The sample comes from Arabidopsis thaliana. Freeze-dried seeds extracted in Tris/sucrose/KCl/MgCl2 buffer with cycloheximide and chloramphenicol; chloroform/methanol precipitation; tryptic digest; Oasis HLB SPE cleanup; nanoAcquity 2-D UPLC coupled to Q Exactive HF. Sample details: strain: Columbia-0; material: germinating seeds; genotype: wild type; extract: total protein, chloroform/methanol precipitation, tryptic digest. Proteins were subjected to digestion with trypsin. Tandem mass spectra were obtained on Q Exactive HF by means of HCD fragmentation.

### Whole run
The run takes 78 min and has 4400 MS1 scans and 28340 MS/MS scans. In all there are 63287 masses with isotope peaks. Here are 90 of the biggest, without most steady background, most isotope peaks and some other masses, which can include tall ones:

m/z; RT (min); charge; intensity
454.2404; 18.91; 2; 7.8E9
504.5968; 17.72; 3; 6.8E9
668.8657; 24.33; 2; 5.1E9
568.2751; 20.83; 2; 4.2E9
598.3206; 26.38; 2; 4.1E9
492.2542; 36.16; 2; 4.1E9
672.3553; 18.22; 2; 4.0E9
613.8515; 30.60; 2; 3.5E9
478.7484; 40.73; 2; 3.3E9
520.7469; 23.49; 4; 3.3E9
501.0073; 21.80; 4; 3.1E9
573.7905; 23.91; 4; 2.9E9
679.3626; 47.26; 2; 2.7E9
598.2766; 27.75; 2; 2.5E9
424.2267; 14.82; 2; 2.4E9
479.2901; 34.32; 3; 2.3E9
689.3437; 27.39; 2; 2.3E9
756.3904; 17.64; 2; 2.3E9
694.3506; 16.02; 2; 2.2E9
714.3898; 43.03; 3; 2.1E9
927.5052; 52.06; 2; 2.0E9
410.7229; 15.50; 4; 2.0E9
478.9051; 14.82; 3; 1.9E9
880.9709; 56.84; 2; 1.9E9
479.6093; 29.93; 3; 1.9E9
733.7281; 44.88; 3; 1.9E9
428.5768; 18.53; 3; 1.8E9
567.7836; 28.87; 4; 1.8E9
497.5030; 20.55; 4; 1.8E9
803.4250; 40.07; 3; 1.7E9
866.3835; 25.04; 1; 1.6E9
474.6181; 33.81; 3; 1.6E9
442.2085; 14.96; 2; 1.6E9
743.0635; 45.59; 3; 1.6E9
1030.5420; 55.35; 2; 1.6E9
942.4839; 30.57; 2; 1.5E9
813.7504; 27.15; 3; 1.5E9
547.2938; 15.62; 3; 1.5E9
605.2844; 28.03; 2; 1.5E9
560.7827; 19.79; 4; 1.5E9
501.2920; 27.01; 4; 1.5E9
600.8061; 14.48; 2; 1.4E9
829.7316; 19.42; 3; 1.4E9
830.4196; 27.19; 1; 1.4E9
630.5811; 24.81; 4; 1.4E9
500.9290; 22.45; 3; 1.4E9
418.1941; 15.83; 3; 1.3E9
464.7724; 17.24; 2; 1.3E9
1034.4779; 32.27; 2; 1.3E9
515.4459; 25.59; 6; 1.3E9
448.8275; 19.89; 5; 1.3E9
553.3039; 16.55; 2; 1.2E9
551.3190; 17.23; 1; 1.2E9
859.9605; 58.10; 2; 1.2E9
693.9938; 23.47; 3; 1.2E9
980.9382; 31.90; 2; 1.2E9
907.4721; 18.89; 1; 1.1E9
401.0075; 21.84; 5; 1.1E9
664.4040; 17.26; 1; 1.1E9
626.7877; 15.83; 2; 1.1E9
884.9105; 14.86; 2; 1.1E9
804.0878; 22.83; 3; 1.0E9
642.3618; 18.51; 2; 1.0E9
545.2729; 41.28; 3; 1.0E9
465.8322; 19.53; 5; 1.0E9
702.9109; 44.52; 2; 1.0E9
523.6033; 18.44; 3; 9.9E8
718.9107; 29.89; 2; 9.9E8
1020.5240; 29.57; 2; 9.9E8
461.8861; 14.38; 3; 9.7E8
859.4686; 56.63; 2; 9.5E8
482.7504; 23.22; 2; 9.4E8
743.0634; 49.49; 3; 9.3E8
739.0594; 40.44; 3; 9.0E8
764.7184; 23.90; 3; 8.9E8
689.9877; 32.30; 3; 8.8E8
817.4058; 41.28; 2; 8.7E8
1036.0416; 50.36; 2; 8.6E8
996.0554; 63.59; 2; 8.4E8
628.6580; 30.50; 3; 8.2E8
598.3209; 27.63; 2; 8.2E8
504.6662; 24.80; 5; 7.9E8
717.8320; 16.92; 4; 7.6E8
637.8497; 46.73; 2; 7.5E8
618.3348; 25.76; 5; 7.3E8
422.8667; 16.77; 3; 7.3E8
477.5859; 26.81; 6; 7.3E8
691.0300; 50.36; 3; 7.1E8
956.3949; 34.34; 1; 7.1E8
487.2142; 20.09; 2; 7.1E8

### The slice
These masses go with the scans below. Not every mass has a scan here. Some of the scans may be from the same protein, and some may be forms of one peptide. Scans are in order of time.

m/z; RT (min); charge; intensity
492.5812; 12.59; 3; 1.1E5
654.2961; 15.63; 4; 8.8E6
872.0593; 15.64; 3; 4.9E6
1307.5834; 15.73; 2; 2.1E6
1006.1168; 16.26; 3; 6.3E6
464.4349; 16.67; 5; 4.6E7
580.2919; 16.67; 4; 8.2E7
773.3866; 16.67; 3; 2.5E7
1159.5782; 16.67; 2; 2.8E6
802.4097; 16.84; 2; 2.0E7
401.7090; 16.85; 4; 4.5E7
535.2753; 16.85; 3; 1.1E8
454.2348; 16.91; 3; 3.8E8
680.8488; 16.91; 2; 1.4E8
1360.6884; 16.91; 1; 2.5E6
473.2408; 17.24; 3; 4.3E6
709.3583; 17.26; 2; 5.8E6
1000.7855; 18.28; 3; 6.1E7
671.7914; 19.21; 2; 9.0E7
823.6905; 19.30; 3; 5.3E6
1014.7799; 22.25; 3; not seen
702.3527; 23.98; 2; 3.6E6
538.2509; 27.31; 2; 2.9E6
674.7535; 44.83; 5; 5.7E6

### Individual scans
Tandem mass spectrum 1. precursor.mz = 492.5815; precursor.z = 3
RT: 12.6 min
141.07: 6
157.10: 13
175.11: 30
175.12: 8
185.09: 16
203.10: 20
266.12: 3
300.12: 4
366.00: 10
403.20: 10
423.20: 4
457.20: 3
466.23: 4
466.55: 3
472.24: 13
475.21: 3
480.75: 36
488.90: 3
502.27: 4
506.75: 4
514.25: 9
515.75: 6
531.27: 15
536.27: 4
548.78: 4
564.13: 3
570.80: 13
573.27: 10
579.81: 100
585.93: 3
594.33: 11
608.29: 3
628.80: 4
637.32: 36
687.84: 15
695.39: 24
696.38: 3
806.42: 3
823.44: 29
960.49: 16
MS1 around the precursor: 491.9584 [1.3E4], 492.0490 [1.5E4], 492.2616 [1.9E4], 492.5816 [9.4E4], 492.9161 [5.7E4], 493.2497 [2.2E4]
Leading candidate: TTDPTHQTYQRK [99%]
Protein: Late embryogenesis abundant protein 29 (LEA29, Q9LW12)
Fragment matches: 175.11 is a2; 185.09 is b2-H2O; 203.10 is b2; 266.12 is int(HQ); 300.12 is b3-H2O; 472.24 is y7-NH3 2+; 480.75 is y7 2+; 531.27 is y8 2+; 570.80 is y9-H2O 2+; 579.81 is y9 2+; 594.33 is y4; 628.80 is y10-NH3 2+; 637.32 is y10 2+; 687.84 is y11 2+; 695.39 is y5; 806.42 is y6-NH3; 823.44 is y6; 960.49 is y7

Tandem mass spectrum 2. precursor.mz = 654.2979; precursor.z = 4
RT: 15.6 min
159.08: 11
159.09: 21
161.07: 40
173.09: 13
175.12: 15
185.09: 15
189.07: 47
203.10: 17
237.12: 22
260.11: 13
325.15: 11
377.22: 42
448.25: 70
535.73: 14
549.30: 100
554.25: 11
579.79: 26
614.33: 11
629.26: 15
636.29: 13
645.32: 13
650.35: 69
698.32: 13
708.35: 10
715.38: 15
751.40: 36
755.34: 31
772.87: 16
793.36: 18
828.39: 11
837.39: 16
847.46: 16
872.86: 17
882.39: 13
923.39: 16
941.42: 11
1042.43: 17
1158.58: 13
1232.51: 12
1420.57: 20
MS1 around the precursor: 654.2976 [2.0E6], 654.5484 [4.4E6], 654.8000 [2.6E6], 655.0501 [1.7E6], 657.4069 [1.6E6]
Leading candidate: GMATEEEDKEHYPGSTTTTTATTR [90%]
Protein: Late embryogenesis abundant protein 29 (LEA29, Q9LW12)
Fragment matches: 161.07 is a2; 173.09 is int(AT); 175.12 is y1; 185.09 is int(TT-H2O); 189.07 is b2; 203.10 is int(TT); 260.11 is b3; 377.22 is y3; 448.25 is y4; 549.30 is y5; 629.26 is b11 2+; 650.35 is y6; 751.40 is y7; 872.86 is b16-H2O 2+; 923.39 is b17-H2O 2+; 1420.57 is b12

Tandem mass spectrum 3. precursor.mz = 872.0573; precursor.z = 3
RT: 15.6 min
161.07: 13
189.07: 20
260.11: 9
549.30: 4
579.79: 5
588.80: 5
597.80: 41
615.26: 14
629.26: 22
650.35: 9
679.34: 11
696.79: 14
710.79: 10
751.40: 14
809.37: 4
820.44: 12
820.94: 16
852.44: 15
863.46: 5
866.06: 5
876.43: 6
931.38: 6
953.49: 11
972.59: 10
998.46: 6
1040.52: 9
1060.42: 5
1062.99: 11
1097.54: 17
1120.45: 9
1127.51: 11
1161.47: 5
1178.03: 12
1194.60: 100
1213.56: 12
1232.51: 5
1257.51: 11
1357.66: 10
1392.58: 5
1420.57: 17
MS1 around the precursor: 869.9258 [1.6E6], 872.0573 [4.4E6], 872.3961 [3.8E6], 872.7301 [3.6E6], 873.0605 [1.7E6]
The same neutral mass as scan 2, at another charge and at about the same time. The peaks in common include that scan's b2, b3, b11 2+, b12, y5, y6 and y7.
Leading candidate: GMATEEEDKEHYPGSTTTTTATTR [99%]
Protein: Late embryogenesis abundant protein 29 (LEA29, Q9LW12)
Fragment matches: 161.07 is a2; 189.07 is b2; 260.11 is b3; 549.30 is y5; 588.80 is y12-H2O 2+; 597.80 is y12 2+; 629.26 is b11 2+; 650.35 is y6; 679.34 is y13 2+; 710.79 is b12 2+; 751.40 is y7; 809.37 is y22 3+; 852.44 is y8; 866.06 is parent-H2O 3+; 876.43 is y16 2+; 953.49 is y9; 1040.52 is y10; 1062.99 is y19 2+; 1097.54 is y11; 1120.45 is b10; 1127.51 is y20 2+; 1178.03 is y21 2+; 1194.60 is y12; 1213.56 is y22 2+; 1257.51 is b11; 1357.66 is y13; 1392.58 is a12; 1420.57 is b12

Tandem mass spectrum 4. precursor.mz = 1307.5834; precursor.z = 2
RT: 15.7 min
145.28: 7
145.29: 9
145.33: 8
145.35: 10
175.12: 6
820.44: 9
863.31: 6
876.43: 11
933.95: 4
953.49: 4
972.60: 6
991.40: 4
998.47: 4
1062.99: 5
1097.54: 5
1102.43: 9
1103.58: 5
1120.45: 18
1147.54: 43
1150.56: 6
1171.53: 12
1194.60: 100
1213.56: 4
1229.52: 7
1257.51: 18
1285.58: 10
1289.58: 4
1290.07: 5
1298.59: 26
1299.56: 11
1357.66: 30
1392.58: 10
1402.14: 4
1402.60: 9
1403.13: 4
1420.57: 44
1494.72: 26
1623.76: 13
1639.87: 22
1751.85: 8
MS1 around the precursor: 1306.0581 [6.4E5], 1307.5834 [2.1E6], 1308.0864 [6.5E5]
Same neutral mass as scan 3, at another charge and at about the same time. Shared peaks include scan 3's b12, y9, y11, y12, y13, y16 2+, y19 2+ and y22 2+.
Leading candidate: GMATEEEDKEHYPGSTTTTTATTR [99%]
Protein: Late embryogenesis abundant protein 29 (LEA29, Q9LW12)
Fragment matches: 175.12 is y1; 863.31 is b8; 876.43 is y16 2+; 933.95 is y17 2+; 953.49 is y9; 991.40 is b9; 998.47 is y18 2+; 1062.99 is y19 2+; 1097.54 is y11; 1102.43 is b10-H2O; 1120.45 is b10; 1194.60 is y12; 1213.56 is y22 2+; 1229.52 is a11; 1257.51 is b11; 1298.59 is parent-H2O 2+; 1357.66 is y13; 1392.58 is a12; 1420.57 is b12; 1494.72 is y14; 1623.76 is y15; 1751.85 is y16

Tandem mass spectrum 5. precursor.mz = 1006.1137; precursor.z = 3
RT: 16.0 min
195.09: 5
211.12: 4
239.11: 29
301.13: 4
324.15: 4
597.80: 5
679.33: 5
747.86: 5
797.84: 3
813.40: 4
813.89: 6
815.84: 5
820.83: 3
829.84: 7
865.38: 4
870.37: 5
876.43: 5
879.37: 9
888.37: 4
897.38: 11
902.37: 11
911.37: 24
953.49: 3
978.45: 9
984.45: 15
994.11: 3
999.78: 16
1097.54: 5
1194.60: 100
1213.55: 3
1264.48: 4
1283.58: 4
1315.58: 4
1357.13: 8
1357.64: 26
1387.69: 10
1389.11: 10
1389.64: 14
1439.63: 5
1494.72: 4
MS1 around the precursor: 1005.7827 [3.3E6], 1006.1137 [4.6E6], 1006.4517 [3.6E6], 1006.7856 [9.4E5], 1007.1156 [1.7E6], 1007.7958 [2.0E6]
Leading candidate: HTFGM[Oxidation]ATEEEDKEHYPGSTTTTTATTR isolated at M+1 [90%]
Protein: Late embryogenesis abundant protein 29 (LEA29, Q9LW12)
Fragment matches: 211.12 is a2; 239.11 is b2; 301.13 is int(HY); 597.80 is y12 2+; 679.33 is y13 2+; 747.86 is y14 2+; 820.83 is b14-H2O 2+; 829.84 is b14 2+; 876.43 is y16 2+; 902.37 is b15-H2O 2+; 911.37 is b15 2+; 953.49 is y9; 984.45 is parent-CH4SO 3+; 999.78 is parent-H2O 3+; 1097.54 is y11; 1194.60 is y12; 1213.55 is y22 2+; 1264.48 is b11; 1283.58 is y24-CH4SO 2+; 1315.58 is y24 2+; 1389.11 is y25 2+; 1439.63 is y26 2+; 1494.72 is y14

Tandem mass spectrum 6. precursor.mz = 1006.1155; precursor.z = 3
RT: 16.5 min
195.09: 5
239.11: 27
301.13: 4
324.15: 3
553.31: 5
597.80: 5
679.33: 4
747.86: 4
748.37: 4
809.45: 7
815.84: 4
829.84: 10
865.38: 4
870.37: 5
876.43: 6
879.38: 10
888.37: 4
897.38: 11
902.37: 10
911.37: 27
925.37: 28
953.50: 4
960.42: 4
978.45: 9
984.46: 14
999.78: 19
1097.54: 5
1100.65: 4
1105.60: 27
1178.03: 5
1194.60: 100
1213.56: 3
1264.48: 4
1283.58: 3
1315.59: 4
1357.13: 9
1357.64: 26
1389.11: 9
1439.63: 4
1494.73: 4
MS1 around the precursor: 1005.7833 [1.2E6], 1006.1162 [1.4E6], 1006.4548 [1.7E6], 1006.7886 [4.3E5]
Leading candidate: HTFGM[Oxidation]ATEEEDKEHYPGSTTTTTATTR isolated at M+1 [90%]
Protein: Late embryogenesis abundant protein 29 (LEA29, Q9LW12)
Fragment matches: 239.11 is b2; 301.13 is int(HY); 597.80 is y12 2+; 679.33 is y13 2+; 747.86 is y14 2+; 748.37 is y14 2+ 13C; 829.84 is b14 2+; 876.43 is y16 2+; 902.37 is b15-H2O 2+; 911.37 is b15 2+; 953.50 is y9; 984.46 is parent-CH4SO 3+; 999.78 is parent-H2O 3+; 1097.54 is y11; 1178.03 is y21 2+; 1194.60 is y12; 1264.48 is b11; 1283.58 is y24-CH4SO 2+; 1315.59 is y24 2+; 1389.11 is y25 2+; 1439.63 is y26 2+; 1494.73 is y14

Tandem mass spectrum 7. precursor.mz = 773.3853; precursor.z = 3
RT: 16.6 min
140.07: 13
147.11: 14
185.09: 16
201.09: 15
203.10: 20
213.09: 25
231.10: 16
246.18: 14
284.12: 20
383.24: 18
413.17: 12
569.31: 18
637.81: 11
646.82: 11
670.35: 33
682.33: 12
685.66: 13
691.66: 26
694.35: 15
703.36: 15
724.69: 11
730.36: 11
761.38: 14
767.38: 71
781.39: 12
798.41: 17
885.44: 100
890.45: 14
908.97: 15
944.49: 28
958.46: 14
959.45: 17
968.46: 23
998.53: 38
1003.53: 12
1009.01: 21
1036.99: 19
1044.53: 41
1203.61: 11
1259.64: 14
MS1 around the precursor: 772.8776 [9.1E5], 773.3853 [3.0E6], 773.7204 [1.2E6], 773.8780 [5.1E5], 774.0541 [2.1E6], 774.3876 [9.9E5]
Leading candidate: ETAEAGRDKTGGFLSQTGEHVK [99%]
Protein: Late embryogenesis abundant protein 29 (LEA29, Q9LW12)
Fragment matches: 147.11 is y1; 201.09 is int(AE); 203.10 is a2; 213.09 is b2-H2O; 231.10 is b2; 246.18 is y2; 284.12 is b3-H2O; 383.24 is y3; 413.17 is b4-H2O; 569.31 is y5; 670.35 is y6; 767.38 is parent-H2O 3+; 781.39 is y7-NH3; 798.41 is y7; 885.44 is y8; 908.97 is y17 2+; 944.49 is y18 2+; 958.46 is b9; 959.45 is b19-H2O 2+; 968.46 is b19 2+; 998.53 is y9; 1009.01 is y19 2+; 1036.99 is b20 2+; 1044.53 is y20 2+; 1259.64 is y12

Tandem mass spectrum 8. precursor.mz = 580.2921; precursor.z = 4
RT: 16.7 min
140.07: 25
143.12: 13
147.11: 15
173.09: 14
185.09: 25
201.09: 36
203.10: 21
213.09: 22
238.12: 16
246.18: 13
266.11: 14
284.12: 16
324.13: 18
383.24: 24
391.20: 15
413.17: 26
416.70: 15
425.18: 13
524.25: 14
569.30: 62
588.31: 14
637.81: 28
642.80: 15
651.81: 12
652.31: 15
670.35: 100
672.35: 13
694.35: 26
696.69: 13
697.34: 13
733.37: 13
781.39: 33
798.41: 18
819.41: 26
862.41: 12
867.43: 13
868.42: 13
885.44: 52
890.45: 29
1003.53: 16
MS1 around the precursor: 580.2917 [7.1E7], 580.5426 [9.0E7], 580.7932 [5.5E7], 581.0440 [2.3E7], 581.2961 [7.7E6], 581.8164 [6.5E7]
Same neutral mass as scan 7, in a different charge state and at about the same time. Recurring here: that scan's y1, y2, y3, y5, y6, y7 and y8.
Leading candidate: ETAEAGRDKTGGFLSQTGEHVK [90%]
Protein: Late embryogenesis abundant protein 29 (LEA29, Q9LW12)
Fragment matches: 147.11 is y1; 173.09 is int(TA); 201.09 is int(AE); 203.10 is a2; 213.09 is b2-H2O; 246.18 is y2; 284.12 is b3-H2O; 324.13 is int(GEH); 383.24 is y3; 391.20 is y7-NH3 2+; 413.17 is b4-H2O; 425.18 is int(TGEH); 569.30 is y5; 651.81 is b13-H2O 2+; 652.31 is b13-H2O 2+ 13C; 670.35 is y6; 696.69 is y20 3+; 781.39 is y7-NH3; 798.41 is y7; 867.43 is y8-H2O; 868.42 is y8-NH3; 885.44 is y8

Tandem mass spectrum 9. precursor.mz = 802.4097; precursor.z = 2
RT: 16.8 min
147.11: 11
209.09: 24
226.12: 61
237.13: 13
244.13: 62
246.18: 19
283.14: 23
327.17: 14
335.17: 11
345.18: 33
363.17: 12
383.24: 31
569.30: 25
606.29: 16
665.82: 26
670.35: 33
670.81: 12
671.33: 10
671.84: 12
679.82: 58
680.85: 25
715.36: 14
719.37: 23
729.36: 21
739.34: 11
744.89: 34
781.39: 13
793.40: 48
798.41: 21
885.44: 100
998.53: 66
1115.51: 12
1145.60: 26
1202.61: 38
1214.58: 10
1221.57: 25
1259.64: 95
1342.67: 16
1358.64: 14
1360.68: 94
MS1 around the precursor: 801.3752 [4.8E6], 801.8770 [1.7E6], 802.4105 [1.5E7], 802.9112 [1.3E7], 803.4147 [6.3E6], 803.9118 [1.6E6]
Against scan 7, the neutral mass is about 714.33 Da lighter. Recurring here: scan 7's y2, y3, y5, y6, y7, y8, y9 and y12. Shifted by that mass, divided by the ion's charge: scan 7's b9 to 244.13 (b2 here), b20 2+ to 679.82 (b13 2+ here).
Leading candidate: DKTGGFLSQTGEHVK [99%]
Protein: Late embryogenesis abundant protein 29 (LEA29, Q9LW12)
Fragment matches: 147.11 is y1; 226.12 is b2-H2O; 237.13 is int(HV); 244.13 is b2; 246.18 is y2; 327.17 is b3-H2O; 345.18 is b3; 363.17 is int(TGGF); 383.24 is y3; 569.30 is y5; 606.29 is b6; 670.35 is y6; 670.81 is b13-H2O 2+; 671.84 is y13-H2O 2+; 679.82 is b13 2+; 680.85 is y13 2+; 719.37 is b7; 729.36 is b14 2+; 744.89 is y14 2+; 781.39 is y7-NH3; 793.40 is parent-H2O 2+; 798.41 is y7; 885.44 is y8; 998.53 is y9; 1145.60 is y10; 1202.61 is y11; 1221.57 is b12; 1259.64 is y12; 1342.67 is y13-H2O; 1358.64 is b13; 1360.68 is y13

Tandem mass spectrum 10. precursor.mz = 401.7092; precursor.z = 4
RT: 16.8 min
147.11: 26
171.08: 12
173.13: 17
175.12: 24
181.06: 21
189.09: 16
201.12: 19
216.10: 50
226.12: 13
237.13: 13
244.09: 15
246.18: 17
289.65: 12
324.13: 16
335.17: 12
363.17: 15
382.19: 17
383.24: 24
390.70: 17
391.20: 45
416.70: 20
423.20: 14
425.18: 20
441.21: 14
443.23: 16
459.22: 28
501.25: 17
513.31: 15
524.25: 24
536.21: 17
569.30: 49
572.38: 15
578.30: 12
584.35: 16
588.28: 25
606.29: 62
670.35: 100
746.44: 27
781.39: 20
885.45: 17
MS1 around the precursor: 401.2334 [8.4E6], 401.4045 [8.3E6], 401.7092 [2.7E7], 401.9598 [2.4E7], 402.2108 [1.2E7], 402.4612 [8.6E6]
Same neutral mass as scan 9, at another charge and at about the same time. Recurring here: that scan's b6, y1, y2, y3, y5, y6 and y8.
Leading candidate: DKTGGFLSQTGEHVK [99%]
Protein: Late embryogenesis abundant protein 29 (LEA29, Q9LW12)
Fragment matches: 147.11 is y1; 173.13 is int(LS-CO); 201.12 is int(LS); 216.10 is int(SQ); 226.12 is b2-H2O; 237.13 is int(HV); 246.18 is y2; 324.13 is int(GEH); 363.17 is int(TGGF); 383.24 is y3; 390.70 is y7-H2O 2+; 391.20 is y7-NH3 2+; 423.20 is int(GEHV); 425.18 is int(TGEH); 441.21 is b5-H2O; 443.23 is y8 2+; 459.22 is b5; 569.30 is y5; 578.30 is a6; 588.28 is b6-H2O; 606.29 is b6; 670.35 is y6; 781.39 is y7-NH3; 885.45 is y8

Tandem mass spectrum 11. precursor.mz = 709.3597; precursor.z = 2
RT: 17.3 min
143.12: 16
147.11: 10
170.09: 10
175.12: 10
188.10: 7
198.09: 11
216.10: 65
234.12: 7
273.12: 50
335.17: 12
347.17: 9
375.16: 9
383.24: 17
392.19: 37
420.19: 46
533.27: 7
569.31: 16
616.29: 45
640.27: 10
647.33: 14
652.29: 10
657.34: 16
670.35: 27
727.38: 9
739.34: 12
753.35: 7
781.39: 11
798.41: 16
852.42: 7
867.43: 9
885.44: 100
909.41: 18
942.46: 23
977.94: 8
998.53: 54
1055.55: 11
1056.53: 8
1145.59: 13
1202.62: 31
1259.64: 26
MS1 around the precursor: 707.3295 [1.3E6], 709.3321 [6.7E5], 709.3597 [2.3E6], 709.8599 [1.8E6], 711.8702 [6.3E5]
Relative to scan 9, this peptide measures about 186.10 Da lighter. Shared peaks include scan 9's y5, y6, y7, y8, y9, y10, y11 and y12. Shifted by that mass: that scan's b6 to 420.19 (b4 here), b7 to 533.27 (b5 here).
Leading candidate: [Carbamidomethyl]-TGGFLSQTGEHVK [90%]
Protein: Late embryogenesis abundant protein 29 (LEA29, Q9LW12)
Fragment matches: 147.11 is y1; 188.10 is a2; 198.09 is b2-H2O; 216.10 is b2; 273.12 is b3; 383.24 is y3; 392.19 is a4; 420.19 is b4; 533.27 is b5; 569.31 is y5; 670.35 is y6; 781.39 is y7-NH3; 798.41 is y7; 867.43 is y8-H2O; 885.44 is y8; 998.53 is y9; 1145.59 is y10; 1202.62 is y11; 1259.64 is y12

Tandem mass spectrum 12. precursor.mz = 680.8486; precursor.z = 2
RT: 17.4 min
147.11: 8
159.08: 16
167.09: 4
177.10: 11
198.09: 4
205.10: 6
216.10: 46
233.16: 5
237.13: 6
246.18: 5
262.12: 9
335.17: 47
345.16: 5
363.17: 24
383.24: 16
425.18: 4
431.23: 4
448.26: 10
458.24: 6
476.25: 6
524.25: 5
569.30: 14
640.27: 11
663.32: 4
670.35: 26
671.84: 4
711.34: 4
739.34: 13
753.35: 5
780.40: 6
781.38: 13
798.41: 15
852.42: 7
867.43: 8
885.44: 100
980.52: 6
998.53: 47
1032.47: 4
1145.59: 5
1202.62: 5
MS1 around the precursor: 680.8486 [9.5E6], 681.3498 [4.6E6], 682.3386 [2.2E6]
Compared with scan 11, the neutral mass is about 57.02 Da lighter. The peaks in common include that scan's y3, y5, y6, y7, y8, y9, y10 and y11. Shifted by that mass: that scan's b2 to 159.08, b3 to 216.10, b4 to 363.17, b5 to 476.25.
Leading candidate: TGGFLSQTGEHVK [99%]
Protein: Late embryogenesis abundant protein 29 (LEA29, Q9LW12)
Fragment matches: 147.11 is y1; 159.08 is b2; 177.10 is int(GF-CO); 198.09 is b3-H2O; 205.10 is int(GF); 216.10 is b3; 237.13 is int(HV); 246.18 is y2; 262.12 is int(GGF); 335.17 is a4; 345.16 is b4-H2O; 363.17 is b4; 383.24 is y3; 425.18 is int(TGEH); 448.26 is a5; 458.24 is b5-H2O; 476.25 is b5; 569.30 is y5; 670.35 is y6; 671.84 is parent-H2O 2+; 780.40 is y7-H2O; 781.38 is y7-NH3; 798.41 is y7; 867.43 is y8-H2O; 885.44 is y8; 980.52 is y9-H2O; 998.53 is y9; 1145.59 is y10; 1202.62 is y11

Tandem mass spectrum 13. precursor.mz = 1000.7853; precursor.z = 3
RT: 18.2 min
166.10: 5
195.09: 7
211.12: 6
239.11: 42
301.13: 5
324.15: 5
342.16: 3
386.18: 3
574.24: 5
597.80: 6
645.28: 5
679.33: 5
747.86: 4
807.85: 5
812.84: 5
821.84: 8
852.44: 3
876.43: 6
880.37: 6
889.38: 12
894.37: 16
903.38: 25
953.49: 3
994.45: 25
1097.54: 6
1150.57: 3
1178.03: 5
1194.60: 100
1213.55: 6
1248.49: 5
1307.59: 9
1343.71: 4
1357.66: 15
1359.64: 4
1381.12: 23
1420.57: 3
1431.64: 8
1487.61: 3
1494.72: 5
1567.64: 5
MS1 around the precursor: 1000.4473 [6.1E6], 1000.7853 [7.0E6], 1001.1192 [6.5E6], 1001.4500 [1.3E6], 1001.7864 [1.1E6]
Leading candidate: HTFGMATEEEDKEHYPGSTTTTTATTR isolated at M+1 [90%]
Protein: Late embryogenesis abundant protein 29 (LEA29, Q9LW12)
Fragment matches: 211.12 is a2; 239.11 is b2; 301.13 is int(HY); 386.18 is b3; 574.24 is b5; 597.80 is y12 2+; 645.28 is b6; 679.33 is y13 2+; 747.86 is y14 2+; 812.84 is b14-H2O 2+; 821.84 is b14 2+; 852.44 is y8; 876.43 is y16 2+; 894.37 is b15-H2O 2+; 903.38 is b15 2+; 953.49 is y9; 994.45 is parent-H2O 3+; 1097.54 is y11; 1178.03 is y21 2+; 1194.60 is y12; 1213.55 is y22 2+; 1248.49 is b11; 1307.59 is y24 2+; 1357.66 is y13; 1381.12 is y25 2+; 1431.64 is y26 2+; 1487.61 is b13-H2O; 1494.72 is y14

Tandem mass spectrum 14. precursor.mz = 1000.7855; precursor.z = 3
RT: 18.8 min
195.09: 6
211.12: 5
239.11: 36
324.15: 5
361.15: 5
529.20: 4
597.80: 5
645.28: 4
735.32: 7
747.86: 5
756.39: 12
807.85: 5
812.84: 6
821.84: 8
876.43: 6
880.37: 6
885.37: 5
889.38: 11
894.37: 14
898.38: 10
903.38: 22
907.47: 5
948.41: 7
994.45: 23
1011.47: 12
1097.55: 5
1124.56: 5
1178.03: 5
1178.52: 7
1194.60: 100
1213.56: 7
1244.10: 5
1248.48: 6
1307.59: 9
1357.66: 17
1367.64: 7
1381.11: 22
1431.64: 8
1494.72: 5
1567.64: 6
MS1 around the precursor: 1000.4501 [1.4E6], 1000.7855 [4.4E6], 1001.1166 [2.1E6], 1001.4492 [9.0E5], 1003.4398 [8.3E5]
Leading candidate: HTFGMATEEEDKEHYPGSTTTTTATTR isolated at M+1 [90%]
Protein: Late embryogenesis abundant protein 29 (LEA29, Q9LW12)
Fragment matches: 211.12 is a2; 239.11 is b2; 597.80 is y12 2+; 645.28 is b6; 747.86 is y14 2+; 812.84 is b14-H2O 2+; 821.84 is b14 2+; 876.43 is y16 2+; 894.37 is b15-H2O 2+; 903.38 is b15 2+; 994.45 is parent-H2O 3+; 1097.55 is y11; 1178.03 is y21 2+; 1194.60 is y12; 1213.56 is y22 2+; 1248.48 is b11; 1307.59 is y24 2+; 1357.66 is y13; 1381.11 is y25 2+; 1431.64 is y26 2+; 1494.72 is y14

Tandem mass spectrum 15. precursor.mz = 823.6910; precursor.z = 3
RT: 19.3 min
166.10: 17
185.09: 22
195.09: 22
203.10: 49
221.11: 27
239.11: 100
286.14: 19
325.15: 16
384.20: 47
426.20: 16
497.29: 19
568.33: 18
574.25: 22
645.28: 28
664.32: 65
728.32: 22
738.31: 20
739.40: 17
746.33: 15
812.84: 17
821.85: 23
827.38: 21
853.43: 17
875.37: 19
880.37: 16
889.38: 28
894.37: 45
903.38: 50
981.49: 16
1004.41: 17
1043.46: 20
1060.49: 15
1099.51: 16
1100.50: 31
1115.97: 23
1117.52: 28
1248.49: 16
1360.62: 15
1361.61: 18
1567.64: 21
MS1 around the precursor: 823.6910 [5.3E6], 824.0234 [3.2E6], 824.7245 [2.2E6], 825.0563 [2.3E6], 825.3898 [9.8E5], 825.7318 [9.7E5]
Leading candidate: HTFGMATEEEDKEHYPGSTTTT [90%]
Protein: Late embryogenesis abundant protein 29 (LEA29, Q9LW12)
Fragment matches: 203.10 is y2-H2O; 221.11 is y2; 239.11 is b2; 574.25 is b5; 645.28 is b6; 664.32 is y7; 728.32 is b7-H2O; 746.33 is b7; 812.84 is b14-H2O 2+; 821.85 is b14 2+; 827.38 is y8; 875.37 is b8; 894.37 is b15-H2O 2+; 903.38 is b15 2+; 1004.41 is b9; 1115.97 is y20 2+; 1248.49 is b11

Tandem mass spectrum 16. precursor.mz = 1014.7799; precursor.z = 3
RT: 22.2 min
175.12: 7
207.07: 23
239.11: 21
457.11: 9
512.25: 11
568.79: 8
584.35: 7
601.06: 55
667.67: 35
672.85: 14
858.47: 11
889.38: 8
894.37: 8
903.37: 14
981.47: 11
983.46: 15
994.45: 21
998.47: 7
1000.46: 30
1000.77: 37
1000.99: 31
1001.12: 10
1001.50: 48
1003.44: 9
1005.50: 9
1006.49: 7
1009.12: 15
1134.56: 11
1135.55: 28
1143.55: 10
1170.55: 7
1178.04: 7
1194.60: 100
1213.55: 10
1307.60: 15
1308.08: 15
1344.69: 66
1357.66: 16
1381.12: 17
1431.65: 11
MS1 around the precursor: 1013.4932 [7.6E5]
Leading candidate: no reliable match

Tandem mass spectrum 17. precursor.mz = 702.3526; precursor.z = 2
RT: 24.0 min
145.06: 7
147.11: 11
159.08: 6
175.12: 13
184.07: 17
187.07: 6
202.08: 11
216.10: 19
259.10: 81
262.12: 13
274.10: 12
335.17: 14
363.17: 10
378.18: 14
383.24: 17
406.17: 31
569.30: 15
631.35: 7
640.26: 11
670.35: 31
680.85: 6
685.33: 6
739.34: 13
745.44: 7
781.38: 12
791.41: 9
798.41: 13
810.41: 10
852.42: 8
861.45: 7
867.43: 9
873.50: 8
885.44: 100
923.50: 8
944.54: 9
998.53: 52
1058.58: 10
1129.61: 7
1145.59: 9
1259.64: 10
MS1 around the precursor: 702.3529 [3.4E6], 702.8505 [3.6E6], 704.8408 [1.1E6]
Relative to scan 11, this peptide measures about 14.01 Da lighter. Shared peaks include scan 11's y3, y5, y6, y7, y8, y9, y10 and y12. Moved by the same mass: scan 11's b2 to 202.08, b3 to 259.10, b4 to 406.17.
Leading candidate: [Carbamyl]-TGGFLSQTGEHVK [90%]
Protein: Late embryogenesis abundant protein 29 (LEA29, Q9LW12)
Fragment matches: 145.06 is b1; 147.11 is y1; 159.08 is int(TG); 184.07 is b2-H2O; 187.07 is int(GE); 202.08 is b2; 216.10 is int(SQ); 259.10 is b3; 262.12 is int(GGF); 378.18 is a4; 383.24 is y3; 406.17 is b4; 569.30 is y5; 670.35 is y6; 781.38 is y7-NH3; 798.41 is y7; 867.43 is y8-H2O; 885.44 is y8; 998.53 is y9; 1145.59 is y10; 1259.64 is y12

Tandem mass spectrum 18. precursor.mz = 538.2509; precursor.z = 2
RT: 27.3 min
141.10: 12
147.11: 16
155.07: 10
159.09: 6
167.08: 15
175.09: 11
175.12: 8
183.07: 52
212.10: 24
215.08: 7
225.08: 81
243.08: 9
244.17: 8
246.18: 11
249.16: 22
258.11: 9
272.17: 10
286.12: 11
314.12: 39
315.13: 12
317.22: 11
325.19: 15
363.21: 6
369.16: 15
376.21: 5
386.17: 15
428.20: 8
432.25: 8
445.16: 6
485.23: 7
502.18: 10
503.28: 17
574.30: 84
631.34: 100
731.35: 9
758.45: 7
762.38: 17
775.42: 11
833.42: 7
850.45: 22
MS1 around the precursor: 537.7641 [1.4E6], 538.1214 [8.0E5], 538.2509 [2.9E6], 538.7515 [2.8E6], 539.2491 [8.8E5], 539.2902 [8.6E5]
Leading candidate: [Gln->pyro-Glu]-QMAMGAADAVK [99%]
Protein: Late embryogenesis abundant protein 29 (LEA29, Q9LW12)
Fragment matches: 147.11 is y1; 215.08 is a2; 243.08 is b2; 246.18 is y2; 258.11 is int(AAD); 286.12 is a3; 314.12 is b3; 315.13 is int(GAAD); 317.22 is y3; 432.25 is y4; 445.16 is b4; 502.18 is b5; 503.28 is y5; 631.34 is y7; 762.38 is y8; 833.42 is y9

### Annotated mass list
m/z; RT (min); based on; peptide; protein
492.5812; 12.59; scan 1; TTDPTHQTYQRK; LEA29
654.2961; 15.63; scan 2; GMATEEEDKEHYPGSTTTTTATTR; LEA29
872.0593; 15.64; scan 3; GMATEEEDKEHYPGSTTTTTATTR; LEA29
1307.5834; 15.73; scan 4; GMATEEEDKEHYPGSTTTTTATTR; LEA29
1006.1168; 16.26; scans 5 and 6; HTFGM[Oxidation]ATEEEDKEHYPGSTTTTTATTR isolated at M+1; LEA29
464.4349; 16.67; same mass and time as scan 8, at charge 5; ETAEAGRDKTGGFLSQTGEHVK; LEA29
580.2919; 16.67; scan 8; ETAEAGRDKTGGFLSQTGEHVK; LEA29
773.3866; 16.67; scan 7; ETAEAGRDKTGGFLSQTGEHVK; LEA29
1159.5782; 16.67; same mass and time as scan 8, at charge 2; ETAEAGRDKTGGFLSQTGEHVK; LEA29
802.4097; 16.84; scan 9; DKTGGFLSQTGEHVK; LEA29
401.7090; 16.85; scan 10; DKTGGFLSQTGEHVK; LEA29
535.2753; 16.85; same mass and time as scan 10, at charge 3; DKTGGFLSQTGEHVK; LEA29
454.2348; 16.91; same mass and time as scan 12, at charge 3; TGGFLSQTGEHVK; LEA29
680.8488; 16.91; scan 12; TGGFLSQTGEHVK; LEA29
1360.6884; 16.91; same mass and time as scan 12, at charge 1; TGGFLSQTGEHVK; LEA29
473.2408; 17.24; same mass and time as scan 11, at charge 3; [Carbamidomethyl]-TGGFLSQTGEHVK; LEA29
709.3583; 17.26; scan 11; [Carbamidomethyl]-TGGFLSQTGEHVK; LEA29
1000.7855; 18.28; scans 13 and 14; HTFGMATEEEDKEHYPGSTTTTTATTR isolated at M+1; LEA29
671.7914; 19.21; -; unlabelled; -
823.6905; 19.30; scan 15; HTFGMATEEEDKEHYPGSTTTT; LEA29
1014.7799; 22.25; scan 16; unlabelled; -
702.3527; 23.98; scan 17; [Carbamyl]-TGGFLSQTGEHVK; LEA29
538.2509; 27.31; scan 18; [Gln->pyro-Glu]-QMAMGAADAVK; LEA29
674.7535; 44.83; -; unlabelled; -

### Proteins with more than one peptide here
- Scans 1, 2, 3, 4, 5, 6, 7, 8, 9, 10, 11, 12, 13, 14, 15, 17 and 18: 8 peptides of Late embryogenesis abundant protein 29 (LEA29, Q9LW12). These scans cover residues 154-225 of its 225 residues.